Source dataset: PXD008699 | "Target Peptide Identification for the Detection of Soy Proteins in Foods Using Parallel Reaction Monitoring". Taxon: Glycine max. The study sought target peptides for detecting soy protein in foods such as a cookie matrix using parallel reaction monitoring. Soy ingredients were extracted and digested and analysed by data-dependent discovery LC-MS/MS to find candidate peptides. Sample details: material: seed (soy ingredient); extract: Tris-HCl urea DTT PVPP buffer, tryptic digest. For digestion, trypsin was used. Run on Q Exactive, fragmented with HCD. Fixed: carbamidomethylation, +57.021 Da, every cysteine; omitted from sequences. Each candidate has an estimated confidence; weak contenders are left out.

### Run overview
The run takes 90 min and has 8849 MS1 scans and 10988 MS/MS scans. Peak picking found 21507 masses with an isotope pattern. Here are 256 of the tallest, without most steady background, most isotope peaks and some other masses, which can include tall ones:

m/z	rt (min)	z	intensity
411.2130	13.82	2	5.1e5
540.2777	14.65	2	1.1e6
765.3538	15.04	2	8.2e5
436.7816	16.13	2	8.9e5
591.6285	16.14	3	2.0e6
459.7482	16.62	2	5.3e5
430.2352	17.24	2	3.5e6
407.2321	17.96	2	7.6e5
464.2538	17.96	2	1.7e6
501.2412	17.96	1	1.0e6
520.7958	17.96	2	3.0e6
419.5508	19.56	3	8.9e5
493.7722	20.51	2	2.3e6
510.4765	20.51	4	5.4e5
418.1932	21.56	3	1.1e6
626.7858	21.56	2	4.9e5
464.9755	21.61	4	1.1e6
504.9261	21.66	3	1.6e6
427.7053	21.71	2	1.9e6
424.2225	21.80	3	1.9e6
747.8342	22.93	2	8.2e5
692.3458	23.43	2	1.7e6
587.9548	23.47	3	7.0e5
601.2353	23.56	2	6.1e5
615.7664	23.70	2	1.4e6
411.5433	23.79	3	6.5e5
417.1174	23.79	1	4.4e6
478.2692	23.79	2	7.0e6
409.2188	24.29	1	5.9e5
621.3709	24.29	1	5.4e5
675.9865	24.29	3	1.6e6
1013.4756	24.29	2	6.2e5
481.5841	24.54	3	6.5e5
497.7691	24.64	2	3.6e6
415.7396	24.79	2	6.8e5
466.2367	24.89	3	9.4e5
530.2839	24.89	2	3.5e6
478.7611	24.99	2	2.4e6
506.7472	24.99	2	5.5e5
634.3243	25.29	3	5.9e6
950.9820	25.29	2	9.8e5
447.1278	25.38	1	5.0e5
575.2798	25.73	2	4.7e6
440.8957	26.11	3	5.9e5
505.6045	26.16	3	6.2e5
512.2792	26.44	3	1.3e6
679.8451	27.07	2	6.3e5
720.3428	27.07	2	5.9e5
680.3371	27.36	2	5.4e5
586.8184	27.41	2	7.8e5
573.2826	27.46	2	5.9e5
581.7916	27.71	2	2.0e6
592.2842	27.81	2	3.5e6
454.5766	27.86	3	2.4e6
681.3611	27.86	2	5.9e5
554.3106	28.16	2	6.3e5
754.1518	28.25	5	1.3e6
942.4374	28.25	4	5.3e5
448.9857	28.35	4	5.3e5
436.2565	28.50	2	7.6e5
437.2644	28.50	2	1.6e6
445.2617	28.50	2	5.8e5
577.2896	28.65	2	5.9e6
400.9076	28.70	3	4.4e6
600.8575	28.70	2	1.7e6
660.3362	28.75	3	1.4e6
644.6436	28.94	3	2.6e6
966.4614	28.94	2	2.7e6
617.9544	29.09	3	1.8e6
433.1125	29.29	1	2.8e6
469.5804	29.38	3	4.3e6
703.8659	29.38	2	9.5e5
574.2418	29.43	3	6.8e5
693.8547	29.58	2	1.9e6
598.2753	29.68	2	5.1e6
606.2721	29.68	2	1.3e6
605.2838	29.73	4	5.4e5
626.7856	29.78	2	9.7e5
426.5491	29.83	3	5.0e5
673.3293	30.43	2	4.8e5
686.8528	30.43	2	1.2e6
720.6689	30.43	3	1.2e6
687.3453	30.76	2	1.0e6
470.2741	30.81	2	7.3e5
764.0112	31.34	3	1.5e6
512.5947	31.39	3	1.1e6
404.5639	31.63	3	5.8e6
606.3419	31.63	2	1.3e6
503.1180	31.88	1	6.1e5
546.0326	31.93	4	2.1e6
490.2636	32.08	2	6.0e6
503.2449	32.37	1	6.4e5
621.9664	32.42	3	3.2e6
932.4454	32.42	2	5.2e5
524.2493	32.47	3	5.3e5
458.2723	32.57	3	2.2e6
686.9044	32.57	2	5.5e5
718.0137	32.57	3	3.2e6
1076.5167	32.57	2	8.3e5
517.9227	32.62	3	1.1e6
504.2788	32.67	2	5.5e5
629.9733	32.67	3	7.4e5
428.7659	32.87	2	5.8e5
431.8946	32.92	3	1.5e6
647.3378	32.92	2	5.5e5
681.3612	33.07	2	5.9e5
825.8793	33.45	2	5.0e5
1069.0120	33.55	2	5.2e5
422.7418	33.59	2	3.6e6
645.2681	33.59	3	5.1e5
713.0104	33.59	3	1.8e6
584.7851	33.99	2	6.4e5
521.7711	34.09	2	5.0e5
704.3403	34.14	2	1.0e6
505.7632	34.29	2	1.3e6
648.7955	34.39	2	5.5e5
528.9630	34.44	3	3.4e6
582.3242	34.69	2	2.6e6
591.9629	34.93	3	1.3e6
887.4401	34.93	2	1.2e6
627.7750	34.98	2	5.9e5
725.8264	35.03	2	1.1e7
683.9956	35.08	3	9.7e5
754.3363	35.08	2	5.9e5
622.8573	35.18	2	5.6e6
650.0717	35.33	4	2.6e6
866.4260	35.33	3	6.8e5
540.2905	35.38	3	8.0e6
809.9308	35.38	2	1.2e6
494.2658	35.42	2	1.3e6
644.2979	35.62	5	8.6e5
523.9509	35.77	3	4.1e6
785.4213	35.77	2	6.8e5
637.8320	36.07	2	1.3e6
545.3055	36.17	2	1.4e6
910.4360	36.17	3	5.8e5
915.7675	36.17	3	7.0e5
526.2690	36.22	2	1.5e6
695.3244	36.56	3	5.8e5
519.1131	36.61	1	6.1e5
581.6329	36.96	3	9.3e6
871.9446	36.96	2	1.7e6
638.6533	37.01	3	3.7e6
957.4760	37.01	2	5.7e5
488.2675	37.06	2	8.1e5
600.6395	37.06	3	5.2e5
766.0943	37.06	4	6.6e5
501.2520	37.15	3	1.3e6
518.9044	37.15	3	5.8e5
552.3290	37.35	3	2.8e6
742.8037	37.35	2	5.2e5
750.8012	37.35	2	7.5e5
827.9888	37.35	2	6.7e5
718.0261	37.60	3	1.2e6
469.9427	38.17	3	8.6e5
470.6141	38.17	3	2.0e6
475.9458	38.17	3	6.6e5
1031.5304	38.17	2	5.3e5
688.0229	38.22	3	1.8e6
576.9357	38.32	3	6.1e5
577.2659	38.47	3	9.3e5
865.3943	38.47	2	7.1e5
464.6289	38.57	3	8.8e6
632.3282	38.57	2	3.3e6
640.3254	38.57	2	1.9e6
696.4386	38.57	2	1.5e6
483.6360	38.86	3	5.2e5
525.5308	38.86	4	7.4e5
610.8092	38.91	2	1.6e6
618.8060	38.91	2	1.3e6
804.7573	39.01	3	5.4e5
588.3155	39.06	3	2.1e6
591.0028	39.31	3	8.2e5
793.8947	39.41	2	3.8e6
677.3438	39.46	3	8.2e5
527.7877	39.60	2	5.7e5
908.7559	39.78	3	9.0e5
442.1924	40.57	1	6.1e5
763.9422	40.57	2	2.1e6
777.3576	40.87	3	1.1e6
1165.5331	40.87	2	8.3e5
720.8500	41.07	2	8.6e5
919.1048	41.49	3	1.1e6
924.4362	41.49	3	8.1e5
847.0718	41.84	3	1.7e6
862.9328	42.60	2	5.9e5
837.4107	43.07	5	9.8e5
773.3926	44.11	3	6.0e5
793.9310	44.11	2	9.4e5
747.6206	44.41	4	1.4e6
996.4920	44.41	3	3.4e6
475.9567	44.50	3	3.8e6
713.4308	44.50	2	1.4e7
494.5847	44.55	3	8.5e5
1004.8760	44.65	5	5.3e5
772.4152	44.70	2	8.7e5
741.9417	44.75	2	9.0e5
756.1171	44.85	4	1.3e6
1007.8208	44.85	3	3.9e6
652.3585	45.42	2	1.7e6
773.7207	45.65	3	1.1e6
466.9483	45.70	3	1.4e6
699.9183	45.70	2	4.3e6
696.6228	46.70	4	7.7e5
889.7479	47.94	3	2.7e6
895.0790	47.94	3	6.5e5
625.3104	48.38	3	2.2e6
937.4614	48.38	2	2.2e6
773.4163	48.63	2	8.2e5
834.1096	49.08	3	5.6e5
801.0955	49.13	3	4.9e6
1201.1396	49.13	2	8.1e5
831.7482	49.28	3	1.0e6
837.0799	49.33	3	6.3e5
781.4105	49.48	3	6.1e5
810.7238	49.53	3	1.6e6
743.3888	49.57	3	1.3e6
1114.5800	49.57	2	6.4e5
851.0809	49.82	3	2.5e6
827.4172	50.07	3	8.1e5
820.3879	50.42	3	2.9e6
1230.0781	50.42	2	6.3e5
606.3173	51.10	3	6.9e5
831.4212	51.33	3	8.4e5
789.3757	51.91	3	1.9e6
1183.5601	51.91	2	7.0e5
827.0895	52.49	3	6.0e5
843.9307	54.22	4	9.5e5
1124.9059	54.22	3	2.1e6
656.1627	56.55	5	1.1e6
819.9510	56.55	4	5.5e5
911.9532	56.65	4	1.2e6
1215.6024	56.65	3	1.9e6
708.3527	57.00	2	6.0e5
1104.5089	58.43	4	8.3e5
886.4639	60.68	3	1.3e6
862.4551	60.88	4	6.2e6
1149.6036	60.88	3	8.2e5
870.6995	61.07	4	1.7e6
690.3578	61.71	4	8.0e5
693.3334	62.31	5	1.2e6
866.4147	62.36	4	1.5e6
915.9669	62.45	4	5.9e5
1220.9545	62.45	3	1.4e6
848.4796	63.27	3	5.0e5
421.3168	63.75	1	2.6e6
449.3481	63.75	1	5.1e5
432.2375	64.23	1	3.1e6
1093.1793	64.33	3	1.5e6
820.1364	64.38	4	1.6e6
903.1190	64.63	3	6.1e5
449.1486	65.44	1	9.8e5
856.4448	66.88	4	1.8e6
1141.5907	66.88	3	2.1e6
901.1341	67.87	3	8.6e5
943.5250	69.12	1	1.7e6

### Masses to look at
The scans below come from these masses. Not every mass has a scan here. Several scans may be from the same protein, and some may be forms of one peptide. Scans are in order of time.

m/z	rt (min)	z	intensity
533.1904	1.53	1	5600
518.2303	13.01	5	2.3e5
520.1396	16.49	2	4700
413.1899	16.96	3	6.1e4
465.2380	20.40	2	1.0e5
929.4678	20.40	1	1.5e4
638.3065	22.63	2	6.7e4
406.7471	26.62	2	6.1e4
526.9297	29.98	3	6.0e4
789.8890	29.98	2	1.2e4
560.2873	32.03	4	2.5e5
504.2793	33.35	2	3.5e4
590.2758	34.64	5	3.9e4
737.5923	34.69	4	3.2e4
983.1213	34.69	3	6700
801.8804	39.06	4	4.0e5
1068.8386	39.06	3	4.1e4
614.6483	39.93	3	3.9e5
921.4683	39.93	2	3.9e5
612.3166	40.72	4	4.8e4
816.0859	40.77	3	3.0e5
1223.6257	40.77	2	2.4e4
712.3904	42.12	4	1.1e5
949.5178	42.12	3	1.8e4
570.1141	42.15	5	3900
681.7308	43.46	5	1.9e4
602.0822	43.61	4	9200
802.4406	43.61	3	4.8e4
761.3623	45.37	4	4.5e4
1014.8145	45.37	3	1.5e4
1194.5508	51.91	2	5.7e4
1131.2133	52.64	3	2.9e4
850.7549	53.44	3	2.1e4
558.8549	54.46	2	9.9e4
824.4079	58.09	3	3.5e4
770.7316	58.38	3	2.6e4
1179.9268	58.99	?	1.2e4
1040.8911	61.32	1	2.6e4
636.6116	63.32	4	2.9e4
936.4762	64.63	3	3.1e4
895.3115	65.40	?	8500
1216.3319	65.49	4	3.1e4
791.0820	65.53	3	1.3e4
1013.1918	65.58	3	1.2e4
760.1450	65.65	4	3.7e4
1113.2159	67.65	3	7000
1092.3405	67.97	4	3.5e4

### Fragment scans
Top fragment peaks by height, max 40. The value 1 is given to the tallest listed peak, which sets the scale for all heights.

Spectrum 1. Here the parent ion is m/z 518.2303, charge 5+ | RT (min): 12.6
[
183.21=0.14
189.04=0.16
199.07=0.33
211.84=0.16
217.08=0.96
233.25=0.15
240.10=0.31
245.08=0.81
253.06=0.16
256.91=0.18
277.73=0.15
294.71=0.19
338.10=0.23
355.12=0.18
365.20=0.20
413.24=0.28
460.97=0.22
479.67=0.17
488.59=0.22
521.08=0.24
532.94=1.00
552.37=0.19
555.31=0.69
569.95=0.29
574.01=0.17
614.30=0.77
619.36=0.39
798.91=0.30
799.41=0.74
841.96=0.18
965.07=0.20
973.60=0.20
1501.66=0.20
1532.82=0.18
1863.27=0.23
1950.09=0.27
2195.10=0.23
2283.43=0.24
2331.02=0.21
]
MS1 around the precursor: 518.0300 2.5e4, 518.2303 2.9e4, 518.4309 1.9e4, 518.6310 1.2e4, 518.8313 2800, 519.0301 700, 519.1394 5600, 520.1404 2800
Proposed sequence: no reliable match

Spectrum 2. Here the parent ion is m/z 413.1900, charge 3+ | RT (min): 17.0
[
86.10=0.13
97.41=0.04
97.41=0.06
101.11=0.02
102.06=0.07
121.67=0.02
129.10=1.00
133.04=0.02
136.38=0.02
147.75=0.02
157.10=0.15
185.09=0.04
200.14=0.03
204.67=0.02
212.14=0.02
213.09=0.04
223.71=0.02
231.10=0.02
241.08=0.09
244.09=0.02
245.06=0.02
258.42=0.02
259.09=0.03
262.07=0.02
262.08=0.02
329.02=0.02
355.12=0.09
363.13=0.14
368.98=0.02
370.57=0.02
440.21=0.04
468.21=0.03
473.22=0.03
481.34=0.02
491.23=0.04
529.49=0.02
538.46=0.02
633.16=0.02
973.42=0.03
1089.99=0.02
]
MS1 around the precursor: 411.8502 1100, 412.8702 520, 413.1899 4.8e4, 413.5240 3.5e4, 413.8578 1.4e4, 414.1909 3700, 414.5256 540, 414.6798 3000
Proposed sequence: none found

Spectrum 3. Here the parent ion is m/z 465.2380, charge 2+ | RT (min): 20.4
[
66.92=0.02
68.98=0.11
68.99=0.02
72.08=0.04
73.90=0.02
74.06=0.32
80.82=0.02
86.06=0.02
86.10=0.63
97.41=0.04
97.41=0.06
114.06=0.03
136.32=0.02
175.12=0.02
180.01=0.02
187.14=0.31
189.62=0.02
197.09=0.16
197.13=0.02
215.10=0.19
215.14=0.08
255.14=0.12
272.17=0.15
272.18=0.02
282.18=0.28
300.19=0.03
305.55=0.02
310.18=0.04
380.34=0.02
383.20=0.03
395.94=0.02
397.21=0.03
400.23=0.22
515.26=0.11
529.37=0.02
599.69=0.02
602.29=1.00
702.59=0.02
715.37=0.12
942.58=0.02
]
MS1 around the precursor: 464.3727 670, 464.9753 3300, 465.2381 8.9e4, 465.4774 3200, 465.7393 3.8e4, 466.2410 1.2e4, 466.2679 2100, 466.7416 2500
Proposed sequence: (ac)-ATISDQPR
Probability correct: 0.99
From: Oleosin (LOC100301903, C3VHQ8)
Peak identities: 175.12 -> y1 | 272.17 -> y2 | 400.23 -> y3 | 515.26 -> y4 | 602.29 -> y5 | 715.37 -> y6 | 114.06 -> b1 | 215.10 -> b2 | 255.14 -> y2-NH3 | 383.20 -> y3-NH3 | 197.09 -> b2-H2O | 310.18 -> b3-H2O | 397.21 -> b4-H2O | 86.06 -> a1 | 300.19 -> a3 | 187.14 -> int. TI-CO | 197.13 -> int. TI-H2O | 215.14 -> int. TI | 74.06 -> Imm-T | 86.10 -> Imm-L/I

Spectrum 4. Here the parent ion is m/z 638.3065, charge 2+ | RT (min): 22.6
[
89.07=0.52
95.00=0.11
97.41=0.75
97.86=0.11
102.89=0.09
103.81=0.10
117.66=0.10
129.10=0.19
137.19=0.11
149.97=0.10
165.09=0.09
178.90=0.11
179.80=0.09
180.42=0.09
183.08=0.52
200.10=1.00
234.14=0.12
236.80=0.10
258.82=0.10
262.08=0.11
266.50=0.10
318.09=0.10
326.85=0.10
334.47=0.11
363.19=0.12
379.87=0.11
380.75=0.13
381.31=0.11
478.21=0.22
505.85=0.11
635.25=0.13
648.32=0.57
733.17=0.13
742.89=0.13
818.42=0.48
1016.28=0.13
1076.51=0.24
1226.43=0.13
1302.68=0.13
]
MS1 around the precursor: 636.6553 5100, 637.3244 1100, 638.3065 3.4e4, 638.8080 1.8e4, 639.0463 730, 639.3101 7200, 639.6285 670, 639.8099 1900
Proposed sequence: AQEEGIGIDESK
Probability correct: 0.99
From: Protein SLE2 (SLE2, I1JLC8)
Peak identities: 234.14 -> y2 | 363.19 -> y3 | 478.21 -> y4 | 648.32 -> y6 | 818.42 -> y8 | 1076.51 -> y10 | 200.10 -> b2 | 129.10 -> y1-H2O | 183.08 -> b2-NH3

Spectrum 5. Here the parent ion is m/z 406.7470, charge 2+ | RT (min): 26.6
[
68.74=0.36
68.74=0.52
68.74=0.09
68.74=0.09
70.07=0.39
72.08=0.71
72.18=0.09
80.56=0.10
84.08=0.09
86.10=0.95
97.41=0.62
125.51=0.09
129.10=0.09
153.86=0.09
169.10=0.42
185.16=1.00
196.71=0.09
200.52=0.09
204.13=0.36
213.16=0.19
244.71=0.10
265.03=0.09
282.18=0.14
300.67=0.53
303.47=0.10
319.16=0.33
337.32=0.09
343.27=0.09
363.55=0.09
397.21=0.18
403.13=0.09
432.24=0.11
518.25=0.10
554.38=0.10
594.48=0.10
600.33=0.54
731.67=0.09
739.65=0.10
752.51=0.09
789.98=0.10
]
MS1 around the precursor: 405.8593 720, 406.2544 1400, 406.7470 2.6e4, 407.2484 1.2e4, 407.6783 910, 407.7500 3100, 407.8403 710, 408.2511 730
Proposed sequence: VLPALN(deam)GK
Probability correct: 0.98
From: Glyceraldehyde-3-phosphate dehydrogenase (LOC100781161, I1JXG9)
Peak identities: 204.13 -> y2 | 319.16 -> y3 | 432.24 -> y4 | 600.33 -> y6 | 300.67 -> y6++ | 213.16 -> b2 | 129.10 -> y1-H2O | 185.16 -> a2 | 169.10 -> int. PA | 282.18 -> int. LPA | 397.21 -> int. PALN(deam) | 70.07 -> Imm-P | 72.08 -> Imm-V | 84.08 -> Imm-K-NH3 | 86.10 -> Imm-L/I

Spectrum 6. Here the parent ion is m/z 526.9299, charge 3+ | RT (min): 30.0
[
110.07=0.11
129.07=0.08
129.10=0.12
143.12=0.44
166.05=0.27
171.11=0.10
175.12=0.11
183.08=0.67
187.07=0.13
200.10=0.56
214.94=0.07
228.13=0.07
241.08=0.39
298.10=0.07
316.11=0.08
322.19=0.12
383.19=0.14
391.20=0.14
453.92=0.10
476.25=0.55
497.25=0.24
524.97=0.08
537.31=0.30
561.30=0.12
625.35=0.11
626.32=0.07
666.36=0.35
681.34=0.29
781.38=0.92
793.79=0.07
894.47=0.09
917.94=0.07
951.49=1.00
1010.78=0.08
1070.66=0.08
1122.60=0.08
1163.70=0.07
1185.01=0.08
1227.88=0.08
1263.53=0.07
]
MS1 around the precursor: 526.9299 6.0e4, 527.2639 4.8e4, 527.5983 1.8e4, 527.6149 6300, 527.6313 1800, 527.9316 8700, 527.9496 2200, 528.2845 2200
Compared with scan 4, the neutral mass is about 303.17 Da heavier. Recurring here: that scan's b2. Shifted by that mass: scan 4's y2 to 537.31 (y4 here), y3 to 666.36 (y5 here), y4 to 781.38 (y6 here), y6 to 951.49 (y8 here).
Proposed sequence: AQEEGIGIDESKFR
Probability correct: 0.99
From: Protein SLE2 (SLE2, I1JLC8)
Peak identities: 175.12 -> y1 | 322.19 -> y2 | 537.31 -> y4 | 666.36 -> y5 | 781.38 -> y6 | 391.20 -> y6++ | 894.47 -> y7 | 951.49 -> y8 | 476.25 -> y8++ | 561.30 -> y10++ | 200.10 -> b2 | 681.34 -> y12-H2O++ | 183.08 -> b2-NH3 | 143.12 -> int. GI-CO | 171.11 -> int. GI | 187.07 -> int. EG | 228.13 -> int. GIG | 298.10 -> int. EEG-H2O | 316.11 -> int. EEG

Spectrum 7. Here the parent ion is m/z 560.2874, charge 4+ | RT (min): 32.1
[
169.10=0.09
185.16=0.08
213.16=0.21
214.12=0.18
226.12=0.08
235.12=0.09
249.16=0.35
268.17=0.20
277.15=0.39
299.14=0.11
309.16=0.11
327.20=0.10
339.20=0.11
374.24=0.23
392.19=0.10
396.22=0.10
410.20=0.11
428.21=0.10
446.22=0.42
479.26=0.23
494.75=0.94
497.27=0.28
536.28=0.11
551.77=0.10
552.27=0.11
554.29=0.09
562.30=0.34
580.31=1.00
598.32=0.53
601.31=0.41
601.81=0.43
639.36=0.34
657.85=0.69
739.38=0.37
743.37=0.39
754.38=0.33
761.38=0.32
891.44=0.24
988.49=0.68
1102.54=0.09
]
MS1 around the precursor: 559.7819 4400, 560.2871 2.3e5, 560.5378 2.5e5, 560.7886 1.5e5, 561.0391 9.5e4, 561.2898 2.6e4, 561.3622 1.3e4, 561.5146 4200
Proposed sequence: none found

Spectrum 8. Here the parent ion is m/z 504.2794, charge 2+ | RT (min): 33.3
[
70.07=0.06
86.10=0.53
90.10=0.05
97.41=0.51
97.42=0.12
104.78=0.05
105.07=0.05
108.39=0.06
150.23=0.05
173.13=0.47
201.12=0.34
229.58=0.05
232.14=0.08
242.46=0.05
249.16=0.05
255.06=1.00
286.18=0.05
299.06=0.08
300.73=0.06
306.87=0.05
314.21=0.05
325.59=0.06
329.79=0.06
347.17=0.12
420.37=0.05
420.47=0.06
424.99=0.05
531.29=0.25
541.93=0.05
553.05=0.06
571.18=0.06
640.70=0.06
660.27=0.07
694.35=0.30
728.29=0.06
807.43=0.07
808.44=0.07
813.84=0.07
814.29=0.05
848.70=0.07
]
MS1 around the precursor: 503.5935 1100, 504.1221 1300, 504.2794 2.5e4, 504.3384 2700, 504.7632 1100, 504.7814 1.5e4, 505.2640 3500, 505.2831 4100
Proposed sequence: none found

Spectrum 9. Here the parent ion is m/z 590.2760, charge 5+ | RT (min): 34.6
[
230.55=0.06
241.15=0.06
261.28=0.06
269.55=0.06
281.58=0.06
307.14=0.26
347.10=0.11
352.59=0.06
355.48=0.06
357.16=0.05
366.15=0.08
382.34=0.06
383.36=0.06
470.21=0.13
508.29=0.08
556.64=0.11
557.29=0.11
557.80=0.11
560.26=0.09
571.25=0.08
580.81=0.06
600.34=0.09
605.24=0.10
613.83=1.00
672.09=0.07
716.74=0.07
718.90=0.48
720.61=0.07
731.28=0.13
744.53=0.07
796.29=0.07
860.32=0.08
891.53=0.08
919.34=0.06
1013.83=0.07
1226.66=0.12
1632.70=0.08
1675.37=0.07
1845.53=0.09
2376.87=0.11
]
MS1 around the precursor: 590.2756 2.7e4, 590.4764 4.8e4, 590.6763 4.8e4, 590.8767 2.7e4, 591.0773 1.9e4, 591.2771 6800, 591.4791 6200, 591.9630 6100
Proposed sequence: GVTHLKPGDHALPIFTGECGECTYCK
Probability correct: 0.90
From: alcohol dehydrogenase (LOC100775490, A0A0R4J4U4)
Peak identities: 307.14 -> y2 | 470.21 -> y3 | 571.25 -> y4 | 731.28 -> y5 | 366.15 -> y5++ | 860.32 -> y6 | 508.29 -> b5 | 557.29 -> b11++ | 1226.66 -> b12 | 613.83 -> b12++ | 718.90 -> b14++ | 347.10 -> int. GEC | 557.80 -> b11++ M+1

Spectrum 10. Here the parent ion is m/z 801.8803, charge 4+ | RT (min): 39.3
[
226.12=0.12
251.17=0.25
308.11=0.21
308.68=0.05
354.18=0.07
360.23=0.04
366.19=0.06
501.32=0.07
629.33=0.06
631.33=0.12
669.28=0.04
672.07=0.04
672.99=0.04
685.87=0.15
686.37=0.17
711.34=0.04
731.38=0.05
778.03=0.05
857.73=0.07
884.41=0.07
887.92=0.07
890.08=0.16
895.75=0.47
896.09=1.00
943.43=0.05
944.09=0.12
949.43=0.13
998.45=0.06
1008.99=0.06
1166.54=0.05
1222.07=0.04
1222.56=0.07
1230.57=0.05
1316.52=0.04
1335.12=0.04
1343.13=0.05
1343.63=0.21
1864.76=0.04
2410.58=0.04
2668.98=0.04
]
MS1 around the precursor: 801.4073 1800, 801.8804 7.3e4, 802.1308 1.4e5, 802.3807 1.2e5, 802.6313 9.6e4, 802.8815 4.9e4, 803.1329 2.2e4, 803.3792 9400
Proposed sequence: LVFCPQQAEDNKCEDIGIQIDDDGIRR
Probability correct: 0.90
From: Kunitz-type trypsin inhibitor KTI1 (KTI1, P25272)
Peak identities: 501.32 -> y4 | 251.17 -> y4++ | 308.68 -> y5++ | 731.38 -> y6 | 366.19 -> y6++ | 629.33 -> y11++ | 685.87 -> y12++ | 887.92 -> y15++ | 1008.99 -> y17++ | 672.99 -> y17+++ | 711.34 -> y18+++ | 1166.54 -> y20++ | 778.03 -> y20+++ | 1230.57 -> y21++ | 1343.13 -> y23++ | 895.75 -> y23+++ | 360.23 -> b3 | 1222.07 -> y21-NH3++ | 354.18 -> int. PQQ | 669.28 -> int. PQQAED | 686.37 -> y12++ M+1 | 896.09 -> y23+++ M+1 | 1222.56 -> y21-NH3++ M+1

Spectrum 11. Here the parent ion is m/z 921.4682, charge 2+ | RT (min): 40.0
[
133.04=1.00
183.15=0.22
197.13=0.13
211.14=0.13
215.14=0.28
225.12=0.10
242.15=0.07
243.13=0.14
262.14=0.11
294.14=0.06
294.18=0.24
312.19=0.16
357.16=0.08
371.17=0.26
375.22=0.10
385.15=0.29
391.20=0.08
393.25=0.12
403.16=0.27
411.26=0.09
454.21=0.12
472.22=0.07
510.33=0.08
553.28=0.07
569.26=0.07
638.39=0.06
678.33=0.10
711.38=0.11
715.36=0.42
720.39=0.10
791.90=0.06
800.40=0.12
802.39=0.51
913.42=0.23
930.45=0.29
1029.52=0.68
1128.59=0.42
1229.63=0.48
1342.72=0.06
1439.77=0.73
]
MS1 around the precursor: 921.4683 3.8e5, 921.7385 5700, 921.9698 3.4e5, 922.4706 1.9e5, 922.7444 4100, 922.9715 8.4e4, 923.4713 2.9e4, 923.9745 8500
Proposed sequence: EICPLTVVQSPNELDK
Probability correct: 0.99
From: Kunitz-type trypsin inhibitor KTI1 (KTI1, P25272)
Peak identities: 262.14 -> y2 | 375.22 -> y3 | 715.36 -> y6 | 802.39 -> y7 | 930.45 -> y8 | 1029.52 -> y9 | 1128.59 -> y10 | 1229.63 -> y11 | 1342.72 -> y12 | 1439.77 -> y13 | 720.39 -> y13++ | 800.40 -> y14++ | 243.13 -> b2 | 403.16 -> b3 | 913.42 -> y8-NH3 | 711.38 -> y13-H2O++ | 225.12 -> b2-H2O | 385.15 -> b3-H2O | 215.14 -> a2 | 183.15 -> int. PL-CO | 211.14 -> int. PL | 294.18 -> int. PLT-H2O | 312.19 -> int. PLT | 371.17 -> int. ICP | 411.26 -> int. PLTV | 472.22 -> int. CPLT | 510.33 -> int. PLTVV | 569.26 -> int. PNELD | 638.39 -> int. PLTVVQ | 133.04 -> Imm-C(cam)

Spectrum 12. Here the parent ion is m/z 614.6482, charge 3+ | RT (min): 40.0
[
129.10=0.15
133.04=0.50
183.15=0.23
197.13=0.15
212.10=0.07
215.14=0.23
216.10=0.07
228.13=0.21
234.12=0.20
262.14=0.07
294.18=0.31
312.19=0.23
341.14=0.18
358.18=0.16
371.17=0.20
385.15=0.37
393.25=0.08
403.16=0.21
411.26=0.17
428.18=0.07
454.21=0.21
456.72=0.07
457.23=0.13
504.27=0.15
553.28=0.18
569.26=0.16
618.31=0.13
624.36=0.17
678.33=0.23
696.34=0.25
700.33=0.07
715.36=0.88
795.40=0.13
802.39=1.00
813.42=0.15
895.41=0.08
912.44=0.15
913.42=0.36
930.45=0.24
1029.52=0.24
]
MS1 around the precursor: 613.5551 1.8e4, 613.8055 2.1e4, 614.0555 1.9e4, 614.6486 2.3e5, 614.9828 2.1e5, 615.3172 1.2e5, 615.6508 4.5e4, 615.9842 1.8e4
Same neutral mass as scan 11, in a different charge state and at about the same time. The peaks in common include scan 11's b3, y2, y6, y7, y8 and y9.
Proposed sequence: EICPLTVVQSPNELDK
Probability correct: 0.99
From: Kunitz-type trypsin inhibitor KTI1 (KTI1, P25272)
Peak identities: 262.14 -> y2 | 504.27 -> y4 | 618.31 -> y5 | 715.36 -> y6 | 358.18 -> y6++ | 802.39 -> y7 | 930.45 -> y8 | 1029.52 -> y9 | 403.16 -> b3 | 813.42 -> b7 | 129.10 -> y1-H2O | 912.44 -> y8-H2O | 913.42 -> y8-NH3 | 456.72 -> y8-H2O++ | 385.15 -> b3-H2O | 696.34 -> b6-H2O | 795.40 -> b7-H2O | 215.14 -> a2 | 212.10 -> int. PN | 216.10 -> int. QS | 228.13 -> int. VQ | 294.18 -> int. PLT-H2O | 312.19 -> int. PLT | 341.14 -> int. PNE | 371.17 -> int. ICP | 411.26 -> int. PLTV | 428.18 -> int. SPNE | 569.26 -> int. PNELD | 133.04 -> Imm-C(cam)

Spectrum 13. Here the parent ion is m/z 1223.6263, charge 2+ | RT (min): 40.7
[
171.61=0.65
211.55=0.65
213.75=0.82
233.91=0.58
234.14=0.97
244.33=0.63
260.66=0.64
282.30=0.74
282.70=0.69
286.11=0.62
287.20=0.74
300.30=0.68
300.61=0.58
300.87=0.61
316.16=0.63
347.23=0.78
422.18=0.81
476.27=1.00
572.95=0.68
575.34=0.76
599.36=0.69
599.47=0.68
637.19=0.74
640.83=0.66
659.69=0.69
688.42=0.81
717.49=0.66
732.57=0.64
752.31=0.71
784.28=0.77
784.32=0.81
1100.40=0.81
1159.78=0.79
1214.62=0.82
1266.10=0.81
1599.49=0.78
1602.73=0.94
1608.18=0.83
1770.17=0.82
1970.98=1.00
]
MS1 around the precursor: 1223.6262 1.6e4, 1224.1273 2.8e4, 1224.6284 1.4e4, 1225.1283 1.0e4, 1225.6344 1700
Proposed sequence: VLFGEEEEQRQQEGVIVELSK
Probability correct: 0.90
From: Beta-conglycinin beta subunit 1 (CG-4, P25974)
Peak identities: 234.14 -> y2 | 347.23 -> y3 | 476.27 -> y4 | 575.34 -> y5 | 688.42 -> y6 | 1602.73 -> b13 | 1970.98 -> b17 | 1214.62 -> precursor-H2O++

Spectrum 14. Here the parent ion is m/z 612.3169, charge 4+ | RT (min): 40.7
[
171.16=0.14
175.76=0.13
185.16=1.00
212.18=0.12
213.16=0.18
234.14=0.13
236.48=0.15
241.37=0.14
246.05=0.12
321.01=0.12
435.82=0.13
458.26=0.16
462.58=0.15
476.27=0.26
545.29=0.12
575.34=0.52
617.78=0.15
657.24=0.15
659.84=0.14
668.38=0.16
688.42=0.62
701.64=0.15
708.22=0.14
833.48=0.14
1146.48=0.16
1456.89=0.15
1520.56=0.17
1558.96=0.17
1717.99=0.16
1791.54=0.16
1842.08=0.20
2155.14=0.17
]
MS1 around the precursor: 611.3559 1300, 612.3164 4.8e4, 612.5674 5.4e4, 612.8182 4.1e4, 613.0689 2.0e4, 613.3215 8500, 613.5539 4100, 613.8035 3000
The same neutral mass as scan 13, at another charge and at about the same time. Recurring here: scan 13's y2, y4, y5 and y6.
Proposed sequence: VLFGEEEEQRQQEGVIVELSK
Probability correct: 0.90
From: Beta-conglycinin beta subunit 1 (CG-4, P25974)
Peak identities: 234.14 -> y2 | 476.27 -> y4 | 575.34 -> y5 | 688.42 -> y6 | 213.16 -> b2 | 458.26 -> y4-H2O | 185.16 -> a2

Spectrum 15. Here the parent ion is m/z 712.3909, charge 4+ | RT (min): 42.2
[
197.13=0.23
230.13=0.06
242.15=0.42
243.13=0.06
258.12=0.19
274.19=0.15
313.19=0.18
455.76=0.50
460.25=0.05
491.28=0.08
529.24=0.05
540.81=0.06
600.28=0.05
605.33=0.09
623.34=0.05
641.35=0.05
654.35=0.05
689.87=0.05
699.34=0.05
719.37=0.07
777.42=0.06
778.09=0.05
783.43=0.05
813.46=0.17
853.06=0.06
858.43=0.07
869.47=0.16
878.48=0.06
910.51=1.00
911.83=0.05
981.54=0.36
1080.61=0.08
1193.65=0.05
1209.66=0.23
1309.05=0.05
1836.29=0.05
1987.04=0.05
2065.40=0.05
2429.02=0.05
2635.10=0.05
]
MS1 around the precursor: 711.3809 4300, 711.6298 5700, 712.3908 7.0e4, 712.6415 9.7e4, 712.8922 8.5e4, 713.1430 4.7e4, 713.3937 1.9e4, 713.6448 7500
Proposed sequence: AAVAWEAGKPLSIETIEVAPPQKGEVR
Probability correct: 0.90
From: alcohol dehydrogenase (LOC100775490, A0A0R4J4U4)
Peak identities: 274.19 -> y2 | 460.25 -> y4 | 813.46 -> y7 | 910.51 -> y8 | 455.76 -> y8++ | 981.54 -> y9 | 491.28 -> y9++ | 1080.61 -> y10 | 540.81 -> y10++ | 1209.66 -> y11 | 605.33 -> y11++ | 783.43 -> y22+++ | 242.15 -> b3 | 313.19 -> b4 | 699.34 -> b7 | 230.13 -> int. AW-CO | 243.13 -> int. IE | 258.12 -> int. AW | 641.35 -> int. PLSIET

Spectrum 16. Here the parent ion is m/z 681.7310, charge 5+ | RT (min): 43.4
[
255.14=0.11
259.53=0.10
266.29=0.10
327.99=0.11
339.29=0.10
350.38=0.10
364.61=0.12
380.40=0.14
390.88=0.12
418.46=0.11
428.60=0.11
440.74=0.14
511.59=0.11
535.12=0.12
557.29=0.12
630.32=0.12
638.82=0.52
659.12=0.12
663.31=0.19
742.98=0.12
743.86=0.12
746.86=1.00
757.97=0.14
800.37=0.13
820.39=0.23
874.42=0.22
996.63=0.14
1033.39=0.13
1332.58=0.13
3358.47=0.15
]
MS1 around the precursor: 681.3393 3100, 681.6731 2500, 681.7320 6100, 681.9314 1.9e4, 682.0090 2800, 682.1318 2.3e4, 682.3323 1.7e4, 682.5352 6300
Proposed sequence: FSKN(deam)GQPIYHFVGTSTFSEYTVLHEGCVAK
Probability correct: 0.55
From: alcohol dehydrogenase (LOC100775490, A0A0R4J4U4), if the peptide is right
Peak identities: 800.37 -> y7 | 557.29 -> y10++ | 638.82 -> y11++ | 746.86 -> y13++ | 820.39 -> y14++ | 663.31 -> b6 | 874.42 -> b16-H2O++

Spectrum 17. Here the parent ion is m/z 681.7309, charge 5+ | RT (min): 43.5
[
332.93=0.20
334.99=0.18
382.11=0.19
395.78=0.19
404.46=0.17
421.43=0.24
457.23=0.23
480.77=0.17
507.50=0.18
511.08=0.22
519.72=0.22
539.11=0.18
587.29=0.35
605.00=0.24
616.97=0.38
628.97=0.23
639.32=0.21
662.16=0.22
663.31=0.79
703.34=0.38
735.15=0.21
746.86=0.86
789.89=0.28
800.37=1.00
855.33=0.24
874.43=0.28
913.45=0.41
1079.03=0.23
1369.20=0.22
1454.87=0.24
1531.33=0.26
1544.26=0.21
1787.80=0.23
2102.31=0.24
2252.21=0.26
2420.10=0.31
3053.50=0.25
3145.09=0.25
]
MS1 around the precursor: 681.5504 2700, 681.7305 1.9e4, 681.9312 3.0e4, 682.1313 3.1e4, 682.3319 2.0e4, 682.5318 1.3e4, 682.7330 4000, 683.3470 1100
Proposed sequence: FSKN(deam)GQPIYHFVGTSTFSEYTVLHEGCVAK
Probability correct: 0.55
From: alcohol dehydrogenase (LOC100775490, A0A0R4J4U4), if the peptide is right
Peak identities: 800.37 -> y7 | 913.45 -> y8 | 457.23 -> y8++ | 703.34 -> y12++ | 746.86 -> y13++ | 663.31 -> b6 | 587.29 -> b10++ | 874.43 -> b16-H2O++

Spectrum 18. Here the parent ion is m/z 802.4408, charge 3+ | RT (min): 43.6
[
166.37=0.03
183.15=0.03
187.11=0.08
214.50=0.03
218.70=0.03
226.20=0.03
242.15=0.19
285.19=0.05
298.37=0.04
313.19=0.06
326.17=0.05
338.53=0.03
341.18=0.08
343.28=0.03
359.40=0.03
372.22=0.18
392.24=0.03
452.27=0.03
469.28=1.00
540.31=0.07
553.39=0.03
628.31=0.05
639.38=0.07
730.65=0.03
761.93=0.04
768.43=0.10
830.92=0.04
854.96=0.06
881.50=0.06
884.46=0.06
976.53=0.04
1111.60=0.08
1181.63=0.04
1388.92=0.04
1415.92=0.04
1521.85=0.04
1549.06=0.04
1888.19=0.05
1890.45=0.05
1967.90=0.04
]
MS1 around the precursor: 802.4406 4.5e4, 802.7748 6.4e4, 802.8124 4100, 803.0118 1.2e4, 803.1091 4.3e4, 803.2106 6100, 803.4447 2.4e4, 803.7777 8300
Compared with scan 15, this peptide measures about 441.23 Da lighter. Recurring here: scan 15's b3 and b4. Shifted by that mass: scan 15's y7 to 372.22 (y3 here), y8 to 469.28 (y4 here), y9 to 540.31 (y5 here), y10 to 639.38 (y6 here), y11 to 768.43 (y7 here).
Proposed sequence: AAVAWEAGKPLSIETIEVAPPQK
Probability correct: 0.99
From: alcohol dehydrogenase (LOC100775490, A0A0R4J4U4)
Peak identities: 372.22 -> y3 | 469.28 -> y4 | 540.31 -> y5 | 639.38 -> y6 | 768.43 -> y7 | 881.50 -> y8 | 1111.60 -> y10 | 1521.85 -> y14 | 242.15 -> b3 | 313.19 -> b4 | 628.31 -> b6 | 884.46 -> b9 | 1181.63 -> b12 | 285.19 -> a4

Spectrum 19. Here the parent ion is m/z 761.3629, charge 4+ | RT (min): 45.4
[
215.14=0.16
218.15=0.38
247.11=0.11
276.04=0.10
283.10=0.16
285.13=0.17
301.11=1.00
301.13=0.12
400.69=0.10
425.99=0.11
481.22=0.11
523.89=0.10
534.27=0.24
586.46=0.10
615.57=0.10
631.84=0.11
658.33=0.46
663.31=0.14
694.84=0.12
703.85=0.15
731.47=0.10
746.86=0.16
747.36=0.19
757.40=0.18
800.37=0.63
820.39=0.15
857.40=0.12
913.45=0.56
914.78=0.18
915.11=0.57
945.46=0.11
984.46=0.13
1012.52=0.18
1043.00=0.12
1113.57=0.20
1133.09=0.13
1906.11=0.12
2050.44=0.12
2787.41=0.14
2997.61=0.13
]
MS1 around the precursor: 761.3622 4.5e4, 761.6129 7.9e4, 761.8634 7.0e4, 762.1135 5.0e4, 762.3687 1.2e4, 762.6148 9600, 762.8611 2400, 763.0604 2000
Proposed sequence: N(deam)GQPIYHFVGTSTFSEYTVLHEGCVAK
Probability correct: 0.85
From: alcohol dehydrogenase (LOC100775490, A0A0R4J4U4)
Peak identities: 218.15 -> y2 | 534.27 -> y5 | 663.31 -> y6 | 800.37 -> y7 | 400.69 -> y7++ | 913.45 -> y8 | 1012.52 -> y9 | 1113.57 -> y10 | 746.86 -> y13++ | 820.39 -> y14++ | 1043.00 -> y19++ | 914.78 -> y24+++ | 301.11 -> b3 | 984.46 -> y18-H2O++ | 283.10 -> b3-H2O | 285.13 -> int. HF | 301.13 -> int. YH | 658.33 -> int. PIYHF | 757.40 -> int. PIYHFV | 747.36 -> y13++ M+1 | 915.11 -> y24+++ M+1

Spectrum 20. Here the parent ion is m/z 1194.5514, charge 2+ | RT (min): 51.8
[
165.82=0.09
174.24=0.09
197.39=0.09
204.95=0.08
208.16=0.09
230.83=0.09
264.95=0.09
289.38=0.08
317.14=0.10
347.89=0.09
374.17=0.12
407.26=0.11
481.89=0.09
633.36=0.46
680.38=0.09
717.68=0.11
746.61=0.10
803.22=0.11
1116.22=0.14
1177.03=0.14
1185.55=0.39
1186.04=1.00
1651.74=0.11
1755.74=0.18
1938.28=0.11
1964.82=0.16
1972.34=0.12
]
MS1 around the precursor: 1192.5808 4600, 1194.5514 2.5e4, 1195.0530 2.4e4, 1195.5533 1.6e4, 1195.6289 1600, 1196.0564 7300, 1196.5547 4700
Proposed sequence: unidentified

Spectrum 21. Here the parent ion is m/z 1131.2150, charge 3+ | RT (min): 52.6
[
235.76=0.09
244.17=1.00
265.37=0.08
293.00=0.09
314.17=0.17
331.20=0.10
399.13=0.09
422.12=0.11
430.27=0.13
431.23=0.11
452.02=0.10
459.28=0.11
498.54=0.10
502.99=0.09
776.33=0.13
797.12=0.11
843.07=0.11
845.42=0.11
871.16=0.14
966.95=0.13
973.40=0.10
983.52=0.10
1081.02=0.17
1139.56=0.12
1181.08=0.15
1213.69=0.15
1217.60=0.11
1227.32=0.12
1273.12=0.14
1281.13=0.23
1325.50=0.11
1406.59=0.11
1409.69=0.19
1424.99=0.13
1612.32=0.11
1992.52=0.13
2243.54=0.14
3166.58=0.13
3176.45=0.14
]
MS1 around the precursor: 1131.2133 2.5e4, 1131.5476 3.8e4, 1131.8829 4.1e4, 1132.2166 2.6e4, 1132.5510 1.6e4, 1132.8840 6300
Proposed sequence: AIECTGSIQASISAFECTHDGWGTAVLVSVPK
Probability correct: 0.60
From: alcohol dehydrogenase (LOC100775490, A0A0R4J4U4), if the peptide is right
Peak identities: 244.17 -> y2 | 430.27 -> y4 | 1213.69 -> y12 | 1081.02 -> y20++ | 1181.08 -> y22++ | 314.17 -> b3

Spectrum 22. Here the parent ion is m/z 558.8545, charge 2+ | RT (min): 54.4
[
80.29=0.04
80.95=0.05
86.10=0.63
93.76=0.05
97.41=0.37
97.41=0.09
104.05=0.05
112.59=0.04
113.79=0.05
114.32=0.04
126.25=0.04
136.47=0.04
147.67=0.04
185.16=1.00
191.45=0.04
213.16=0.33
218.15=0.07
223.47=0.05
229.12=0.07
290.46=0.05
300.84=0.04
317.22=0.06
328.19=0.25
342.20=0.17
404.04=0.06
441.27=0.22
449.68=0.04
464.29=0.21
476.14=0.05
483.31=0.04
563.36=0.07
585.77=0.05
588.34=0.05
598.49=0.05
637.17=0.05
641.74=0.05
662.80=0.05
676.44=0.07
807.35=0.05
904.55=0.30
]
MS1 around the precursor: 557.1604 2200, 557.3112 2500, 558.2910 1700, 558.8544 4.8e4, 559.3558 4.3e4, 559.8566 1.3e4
Proposed sequence: VIDLLVFVAK
Probability correct: 0.99
From: Glyceraldehyde-3-phosphate dehydrogenase (LOC100781161, I1JXG9)
Peak identities: 218.15 -> y2 | 317.22 -> y3 | 464.29 -> y4 | 563.36 -> y5 | 676.44 -> y6 | 904.55 -> y8 | 213.16 -> b2 | 328.19 -> b3 | 441.27 -> b4 | 185.16 -> a2 | 229.12 -> int. ID | 342.20 -> int. IDL | 86.10 -> Imm-L/I

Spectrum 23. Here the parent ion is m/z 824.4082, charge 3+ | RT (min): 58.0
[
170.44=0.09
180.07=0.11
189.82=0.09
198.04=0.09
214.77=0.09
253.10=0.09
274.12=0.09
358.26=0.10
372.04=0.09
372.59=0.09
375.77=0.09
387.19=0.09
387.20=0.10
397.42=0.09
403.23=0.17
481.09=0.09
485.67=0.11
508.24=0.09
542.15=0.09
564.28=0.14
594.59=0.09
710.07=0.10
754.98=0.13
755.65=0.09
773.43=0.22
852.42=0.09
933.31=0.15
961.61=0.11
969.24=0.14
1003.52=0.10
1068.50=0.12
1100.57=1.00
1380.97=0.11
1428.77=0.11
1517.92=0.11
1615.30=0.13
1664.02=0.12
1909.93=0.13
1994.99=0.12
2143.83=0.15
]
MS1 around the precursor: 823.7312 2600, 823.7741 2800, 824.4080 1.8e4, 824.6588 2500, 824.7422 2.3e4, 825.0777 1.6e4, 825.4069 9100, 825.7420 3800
Proposed sequence: FGSFAVITLCAGM(ox)PTEWAIVER
Probability correct: 0.60
From: Kunitz-type trypsin inhibitor KTI1 (KTI1, P25272), if the peptide is right
Peak identities: 403.23 -> y3 | 773.43 -> y6 | 1003.52 -> y8 | 1100.57 -> y9 | 274.12 -> b3-H2O

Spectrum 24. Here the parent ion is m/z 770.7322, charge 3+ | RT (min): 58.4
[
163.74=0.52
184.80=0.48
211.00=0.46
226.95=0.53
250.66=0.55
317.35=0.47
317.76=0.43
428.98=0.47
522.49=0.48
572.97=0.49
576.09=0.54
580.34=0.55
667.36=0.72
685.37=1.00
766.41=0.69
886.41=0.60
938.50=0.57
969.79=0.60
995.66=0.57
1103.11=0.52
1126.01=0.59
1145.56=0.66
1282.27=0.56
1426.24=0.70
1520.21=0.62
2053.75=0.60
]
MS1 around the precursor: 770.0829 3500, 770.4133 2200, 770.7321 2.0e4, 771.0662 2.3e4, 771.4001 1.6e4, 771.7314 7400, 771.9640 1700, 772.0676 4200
Proposed sequence: FITHSVPFSEINTAFDLMLK
Probability correct: 0.60
From: alcohol dehydrogenase (LOC100775490, A0A0R4J4U4), if the peptide is right
Peak identities: 766.41 -> y6 | 938.50 -> y8 | 685.37 -> b6 | 1145.56 -> b10 | 667.36 -> b6-H2O

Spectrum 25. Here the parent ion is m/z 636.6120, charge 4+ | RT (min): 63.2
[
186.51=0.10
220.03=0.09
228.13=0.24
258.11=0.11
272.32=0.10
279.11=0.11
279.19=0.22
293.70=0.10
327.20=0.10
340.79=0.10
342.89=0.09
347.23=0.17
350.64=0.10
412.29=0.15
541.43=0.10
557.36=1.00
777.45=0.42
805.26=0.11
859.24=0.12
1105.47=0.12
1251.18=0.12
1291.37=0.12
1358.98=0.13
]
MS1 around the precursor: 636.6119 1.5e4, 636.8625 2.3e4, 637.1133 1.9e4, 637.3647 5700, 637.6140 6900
Proposed sequence: GIGLVFTSPLHALFIAEGYPLSIK
Probability correct: 0.60
From: a variant or close relative of Kunitz-type trypsin inhibitor KTI1 (KTI1, P25272), if the peptide is right
Peak identities: 347.23 -> y3 | 557.36 -> y5 | 279.19 -> y5++ | 777.45 -> y7 | 228.13 -> b3 | 258.11 -> int. AEG

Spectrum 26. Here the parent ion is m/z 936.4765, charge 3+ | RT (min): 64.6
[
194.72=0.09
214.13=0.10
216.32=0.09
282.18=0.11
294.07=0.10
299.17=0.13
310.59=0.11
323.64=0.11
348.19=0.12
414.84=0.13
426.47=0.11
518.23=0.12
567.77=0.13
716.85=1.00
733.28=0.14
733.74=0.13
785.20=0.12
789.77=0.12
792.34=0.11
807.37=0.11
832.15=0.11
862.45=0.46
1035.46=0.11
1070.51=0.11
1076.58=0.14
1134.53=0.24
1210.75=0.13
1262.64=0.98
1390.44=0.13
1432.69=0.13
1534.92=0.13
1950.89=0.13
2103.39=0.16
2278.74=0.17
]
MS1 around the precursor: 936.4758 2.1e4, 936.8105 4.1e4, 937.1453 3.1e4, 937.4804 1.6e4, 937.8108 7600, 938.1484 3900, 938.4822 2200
Proposed sequence: VQQHQGEGGGGVLNAIGETIAEIAETTK
Probability correct: 0.90
From: Seed biotin-containing protein SBP65 (GLYMA_06G283900, A0A0R0JWF4)
Peak identities: 862.45 -> y8 | 1076.58 -> y10 | 1262.64 -> y12 | 807.37 -> b7 | 1035.46 -> b11 | 518.23 -> b11++ | 1134.53 -> b12 | 567.77 -> b12++ | 1432.69 -> b15 | 716.85 -> b15++ | 299.17 -> int. LNA

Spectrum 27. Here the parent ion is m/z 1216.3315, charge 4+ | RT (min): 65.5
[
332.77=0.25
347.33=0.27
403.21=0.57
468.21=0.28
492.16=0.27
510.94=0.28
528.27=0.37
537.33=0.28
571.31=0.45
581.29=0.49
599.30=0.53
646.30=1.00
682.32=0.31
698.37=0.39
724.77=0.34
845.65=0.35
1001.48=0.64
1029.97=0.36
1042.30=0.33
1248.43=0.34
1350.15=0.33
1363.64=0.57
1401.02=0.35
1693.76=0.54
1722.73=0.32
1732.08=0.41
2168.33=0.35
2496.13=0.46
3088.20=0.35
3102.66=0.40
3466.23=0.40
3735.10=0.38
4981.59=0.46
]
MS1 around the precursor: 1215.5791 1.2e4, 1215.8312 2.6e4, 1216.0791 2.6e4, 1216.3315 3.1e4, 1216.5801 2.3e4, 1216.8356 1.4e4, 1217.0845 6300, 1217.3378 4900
Proposed sequence: unknown

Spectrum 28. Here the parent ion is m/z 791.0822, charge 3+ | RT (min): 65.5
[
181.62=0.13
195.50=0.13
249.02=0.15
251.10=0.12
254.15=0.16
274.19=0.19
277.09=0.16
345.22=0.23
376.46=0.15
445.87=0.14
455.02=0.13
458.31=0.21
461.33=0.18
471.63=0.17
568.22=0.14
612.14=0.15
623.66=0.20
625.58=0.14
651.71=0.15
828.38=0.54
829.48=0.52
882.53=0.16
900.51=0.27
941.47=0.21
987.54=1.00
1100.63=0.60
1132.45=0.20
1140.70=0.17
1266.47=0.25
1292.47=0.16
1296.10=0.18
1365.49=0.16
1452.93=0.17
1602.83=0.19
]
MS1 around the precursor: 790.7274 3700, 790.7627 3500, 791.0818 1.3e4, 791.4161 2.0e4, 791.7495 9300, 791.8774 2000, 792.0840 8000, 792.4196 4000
Proposed sequence: DYHVIAEIACVLSAEELLAVR
Probability correct: 0.90
From: Annexin (GLYMA_11G153800, A0A0R4J4L3)
Peak identities: 274.19 -> y2 | 345.22 -> y3 | 458.31 -> y4 | 829.48 -> y7 | 900.51 -> y8 | 987.54 -> y9 | 1100.63 -> y10 | 828.38 -> b7 | 941.47 -> b8 | 251.10 -> a2

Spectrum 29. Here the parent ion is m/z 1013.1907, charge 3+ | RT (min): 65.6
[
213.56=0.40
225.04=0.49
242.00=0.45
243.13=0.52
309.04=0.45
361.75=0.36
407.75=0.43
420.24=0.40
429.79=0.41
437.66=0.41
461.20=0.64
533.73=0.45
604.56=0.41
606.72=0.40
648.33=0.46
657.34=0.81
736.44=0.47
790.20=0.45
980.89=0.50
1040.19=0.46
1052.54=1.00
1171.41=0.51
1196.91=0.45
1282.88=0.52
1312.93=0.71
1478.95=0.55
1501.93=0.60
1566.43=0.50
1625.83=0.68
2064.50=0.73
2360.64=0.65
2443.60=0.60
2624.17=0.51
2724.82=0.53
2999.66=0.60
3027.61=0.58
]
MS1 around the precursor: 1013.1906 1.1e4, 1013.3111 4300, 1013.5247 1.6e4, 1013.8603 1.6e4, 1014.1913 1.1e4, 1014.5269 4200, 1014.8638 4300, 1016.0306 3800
Proposed sequence: ELELDKFITHSVPFSEINTAFDLMLK
Probability correct: 0.60
From: alcohol dehydrogenase (LOC100775490, A0A0R4J4U4), if the peptide is right
Peak identities: 1052.54 -> y9 | 1625.83 -> y14 | 243.13 -> b2 | 657.34 -> b11++ | 648.33 -> b11-H2O++

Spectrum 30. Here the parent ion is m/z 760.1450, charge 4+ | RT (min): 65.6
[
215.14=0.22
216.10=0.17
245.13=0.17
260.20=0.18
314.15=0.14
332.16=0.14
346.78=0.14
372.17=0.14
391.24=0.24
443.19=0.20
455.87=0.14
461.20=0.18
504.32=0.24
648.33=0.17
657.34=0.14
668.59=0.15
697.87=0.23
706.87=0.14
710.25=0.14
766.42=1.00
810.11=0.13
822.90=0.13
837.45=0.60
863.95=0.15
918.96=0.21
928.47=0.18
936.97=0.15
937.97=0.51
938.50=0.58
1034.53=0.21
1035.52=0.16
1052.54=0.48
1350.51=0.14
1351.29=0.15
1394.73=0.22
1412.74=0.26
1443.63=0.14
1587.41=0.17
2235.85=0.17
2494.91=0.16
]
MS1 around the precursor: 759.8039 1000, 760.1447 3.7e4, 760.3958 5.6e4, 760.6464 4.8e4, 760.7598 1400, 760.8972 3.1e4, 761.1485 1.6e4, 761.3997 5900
Proposed sequence: ELELDKFITHSVPFSEINTAFDLMLK
Probability correct: 0.90
From: alcohol dehydrogenase (LOC100775490, A0A0R4J4U4)
Peak identities: 260.20 -> y2 | 391.24 -> y3 | 504.32 -> y4 | 766.42 -> y6 | 837.45 -> y7 | 938.50 -> y8 | 1052.54 -> y9 | 372.17 -> b3 | 657.34 -> b11++ | 1412.74 -> b12 | 706.87 -> b12++ | 936.97 -> b16++ | 1034.53 -> y9-H2O | 1035.52 -> y9-NH3 | 648.33 -> b11-H2O++ | 1394.73 -> b12-H2O | 697.87 -> b12-H2O++ | 215.14 -> a2 | 216.10 -> int. NT | 245.13 -> int. PF | 314.15 -> int. PFS-H2O | 332.16 -> int. PFS | 461.20 -> int. PFSE

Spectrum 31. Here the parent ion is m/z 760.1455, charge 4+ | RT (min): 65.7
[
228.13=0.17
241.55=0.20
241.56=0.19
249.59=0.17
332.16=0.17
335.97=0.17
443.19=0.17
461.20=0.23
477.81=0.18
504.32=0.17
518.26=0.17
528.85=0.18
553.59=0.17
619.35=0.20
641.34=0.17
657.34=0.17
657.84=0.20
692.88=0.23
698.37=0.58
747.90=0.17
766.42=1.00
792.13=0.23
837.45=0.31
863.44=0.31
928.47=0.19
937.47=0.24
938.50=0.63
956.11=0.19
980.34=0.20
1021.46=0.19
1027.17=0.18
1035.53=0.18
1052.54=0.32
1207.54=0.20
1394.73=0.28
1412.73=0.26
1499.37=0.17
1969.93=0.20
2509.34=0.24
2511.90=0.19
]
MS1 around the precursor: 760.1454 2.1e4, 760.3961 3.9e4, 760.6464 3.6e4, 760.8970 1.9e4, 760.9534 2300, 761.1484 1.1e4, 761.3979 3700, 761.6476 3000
Same precursor as scan 30 and at about the same time. Recurring here: that scan's b11++, b12, y4, y6, y7, y8 and y9.
Proposed sequence: ELELDKFITHSVPFSEINTAFDLMLK
Probability correct: 0.90
From: alcohol dehydrogenase (LOC100775490, A0A0R4J4U4)
Peak identities: 504.32 -> y4 | 619.35 -> y5 | 766.42 -> y6 | 837.45 -> y7 | 938.50 -> y8 | 1052.54 -> y9 | 657.34 -> b11++ | 1412.73 -> b12 | 518.26 -> y9-NH3++ | 1394.73 -> b12-H2O | 863.44 -> b15-H2O++ | 228.13 -> int. IN | 332.16 -> int. PFS | 461.20 -> int. PFSE | 657.84 -> b11++ M+1

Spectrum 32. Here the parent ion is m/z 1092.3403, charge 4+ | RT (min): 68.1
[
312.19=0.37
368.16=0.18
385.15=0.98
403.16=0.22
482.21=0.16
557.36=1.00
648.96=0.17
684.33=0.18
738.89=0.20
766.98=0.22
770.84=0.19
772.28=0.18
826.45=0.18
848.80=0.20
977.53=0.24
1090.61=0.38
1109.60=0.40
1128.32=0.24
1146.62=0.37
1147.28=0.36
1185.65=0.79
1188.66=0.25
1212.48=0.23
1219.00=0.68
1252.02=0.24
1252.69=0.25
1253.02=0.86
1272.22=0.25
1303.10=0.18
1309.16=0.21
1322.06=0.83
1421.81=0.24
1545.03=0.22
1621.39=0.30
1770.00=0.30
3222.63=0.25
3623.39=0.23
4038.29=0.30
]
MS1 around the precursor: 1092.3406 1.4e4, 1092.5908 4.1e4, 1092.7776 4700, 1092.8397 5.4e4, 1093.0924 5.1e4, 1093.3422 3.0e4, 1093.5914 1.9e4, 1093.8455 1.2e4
Proposed sequence: EICPLTVVQSPNELDKGIGLVFTSPLHALFIAEGYPLSIK
Probability correct: 0.60
From: a variant or close relative of Kunitz-type trypsin inhibitor KTI1 (KTI1, P25272), if the peptide is right
Peak identities: 557.36 -> y5 | 977.53 -> y9 | 1090.61 -> y10 | 1421.81 -> y13 | 1272.22 -> y24++ | 1109.60 -> y31+++ | 1252.02 -> y35+++ | 1322.06 -> y37+++ | 403.16 -> b3 | 385.15 -> b3-H2O | 482.21 -> b4-H2O | 312.19 -> int. PLT

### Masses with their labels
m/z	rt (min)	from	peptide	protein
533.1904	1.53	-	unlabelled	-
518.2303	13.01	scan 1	unlabelled	-
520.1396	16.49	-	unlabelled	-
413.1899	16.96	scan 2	unlabelled	-
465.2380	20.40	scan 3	(ac)-ATISDQPR	Oleosin (C3VHQ8)
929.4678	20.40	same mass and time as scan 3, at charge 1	(ac)-ATISDQPR	Oleosin (C3VHQ8)
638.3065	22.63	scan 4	AQEEGIGIDESK	SLE2
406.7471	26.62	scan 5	VLPALN(deam)GK	Glyceraldehyde-3-phosphate dehydrogenase (I1JXG9)
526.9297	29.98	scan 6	AQEEGIGIDESKFR	SLE2
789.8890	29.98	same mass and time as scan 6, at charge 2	AQEEGIGIDESKFR	SLE2
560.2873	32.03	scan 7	unlabelled	-
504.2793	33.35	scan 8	unlabelled	-
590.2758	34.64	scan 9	GVTHLKPGDHALPIFTGECGECTYCK	alcohol dehydrogenase (A0A0R4J4U4)
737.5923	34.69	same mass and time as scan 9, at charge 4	GVTHLKPGDHALPIFTGECGECTYCK	alcohol dehydrogenase (A0A0R4J4U4)
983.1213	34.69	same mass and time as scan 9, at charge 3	GVTHLKPGDHALPIFTGECGECTYCK	alcohol dehydrogenase (A0A0R4J4U4)
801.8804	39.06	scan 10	LVFCPQQAEDNKCEDIGIQIDDDGIRR	KTI1
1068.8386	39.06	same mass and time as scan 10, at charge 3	LVFCPQQAEDNKCEDIGIQIDDDGIRR	KTI1
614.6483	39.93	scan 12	EICPLTVVQSPNELDK	KTI1
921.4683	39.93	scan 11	EICPLTVVQSPNELDK	KTI1
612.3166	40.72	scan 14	VLFGEEEEQRQQEGVIVELSK	CG-4
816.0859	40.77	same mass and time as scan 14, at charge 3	VLFGEEEEQRQQEGVIVELSK	CG-4
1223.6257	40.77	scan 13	VLFGEEEEQRQQEGVIVELSK	CG-4
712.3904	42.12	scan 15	AAVAWEAGKPLSIETIEVAPPQKGEVR	alcohol dehydrogenase (A0A0R4J4U4)
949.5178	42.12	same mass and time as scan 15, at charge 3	AAVAWEAGKPLSIETIEVAPPQKGEVR	alcohol dehydrogenase (A0A0R4J4U4)
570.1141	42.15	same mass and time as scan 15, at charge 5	AAVAWEAGKPLSIETIEVAPPQKGEVR	alcohol dehydrogenase (A0A0R4J4U4)
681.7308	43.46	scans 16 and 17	FSKN(deam)GQPIYHFVGTSTFSEYTVLHEGCVAK (uncertain)	alcohol dehydrogenase (A0A0R4J4U4), if the peptide is right
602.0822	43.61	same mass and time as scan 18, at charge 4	AAVAWEAGKPLSIETIEVAPPQK	alcohol dehydrogenase (A0A0R4J4U4)
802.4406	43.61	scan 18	AAVAWEAGKPLSIETIEVAPPQK	alcohol dehydrogenase (A0A0R4J4U4)
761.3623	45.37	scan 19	N(deam)GQPIYHFVGTSTFSEYTVLHEGCVAK	alcohol dehydrogenase (A0A0R4J4U4)
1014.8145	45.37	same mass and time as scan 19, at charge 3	N(deam)GQPIYHFVGTSTFSEYTVLHEGCVAK	alcohol dehydrogenase (A0A0R4J4U4)
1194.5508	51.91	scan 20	unlabelled	-
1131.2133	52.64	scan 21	AIECTGSIQASISAFECTHDGWGTAVLVSVPK (uncertain)	alcohol dehydrogenase (A0A0R4J4U4), if the peptide is right
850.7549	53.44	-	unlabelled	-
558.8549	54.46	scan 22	VIDLLVFVAK	Glyceraldehyde-3-phosphate dehydrogenase (I1JXG9)
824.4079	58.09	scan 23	FGSFAVITLCAGM(ox)PTEWAIVER (uncertain)	KTI1, if the peptide is right
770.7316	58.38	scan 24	FITHSVPFSEINTAFDLMLK (uncertain)	alcohol dehydrogenase (A0A0R4J4U4), if the peptide is right
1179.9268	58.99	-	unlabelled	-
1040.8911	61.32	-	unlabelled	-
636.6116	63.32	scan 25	GIGLVFTSPLHALFIAEGYPLSIK (uncertain)	a variant or close relative of KTI1, if the peptide is right
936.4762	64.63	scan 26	VQQHQGEGGGGVLNAIGETIAEIAETTK	Seed biotin-containing protein SBP65 (A0A0R0JWF4)
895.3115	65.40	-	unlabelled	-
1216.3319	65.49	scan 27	unlabelled	-
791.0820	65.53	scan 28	DYHVIAEIACVLSAEELLAVR	Annexin (A0A0R4J4L3)
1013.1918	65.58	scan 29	ELELDKFITHSVPFSEINTAFDLMLK (uncertain)	alcohol dehydrogenase (A0A0R4J4U4), if the peptide is right
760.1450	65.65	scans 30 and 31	ELELDKFITHSVPFSEINTAFDLMLK	alcohol dehydrogenase (A0A0R4J4U4)
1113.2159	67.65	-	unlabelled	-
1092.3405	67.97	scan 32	EICPLTVVQSPNELDKGIGLVFTSPLHALFIAEGYPLSIK (uncertain)	a variant or close relative of KTI1, if the peptide is right

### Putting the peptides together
- Scans 4 and 6: 2 peptides of Protein SLE2 (SLE2, I1JLC8). These scans cover residues 77-90 of its 105 residues.
- Scans 5 and 22: 2 peptides of Glyceraldehyde-3-phosphate dehydrogenase (LOC100781161, I1JXG9). These scans cover residues 222-229 and 326-335 of its 338 residues.
- Scans 9, 15, 18, 19, 30 and 31: 5 peptides of alcohol dehydrogenase (LOC100775490, A0A0R4J4U4). These scans cover residues 12-38, 81-106, 136-162 and 342-367 of its 379 residues. Scans 16, 17, 21, 24 and 29 may belong here too.
- Scans 10, 11 and 12: 2 peptides of Kunitz-type trypsin inhibitor KTI1 (KTI1, P25272). These scans cover residues 63-78 and 156-182 of its 203 residues. Scans 23, 25 and 32 may belong here too.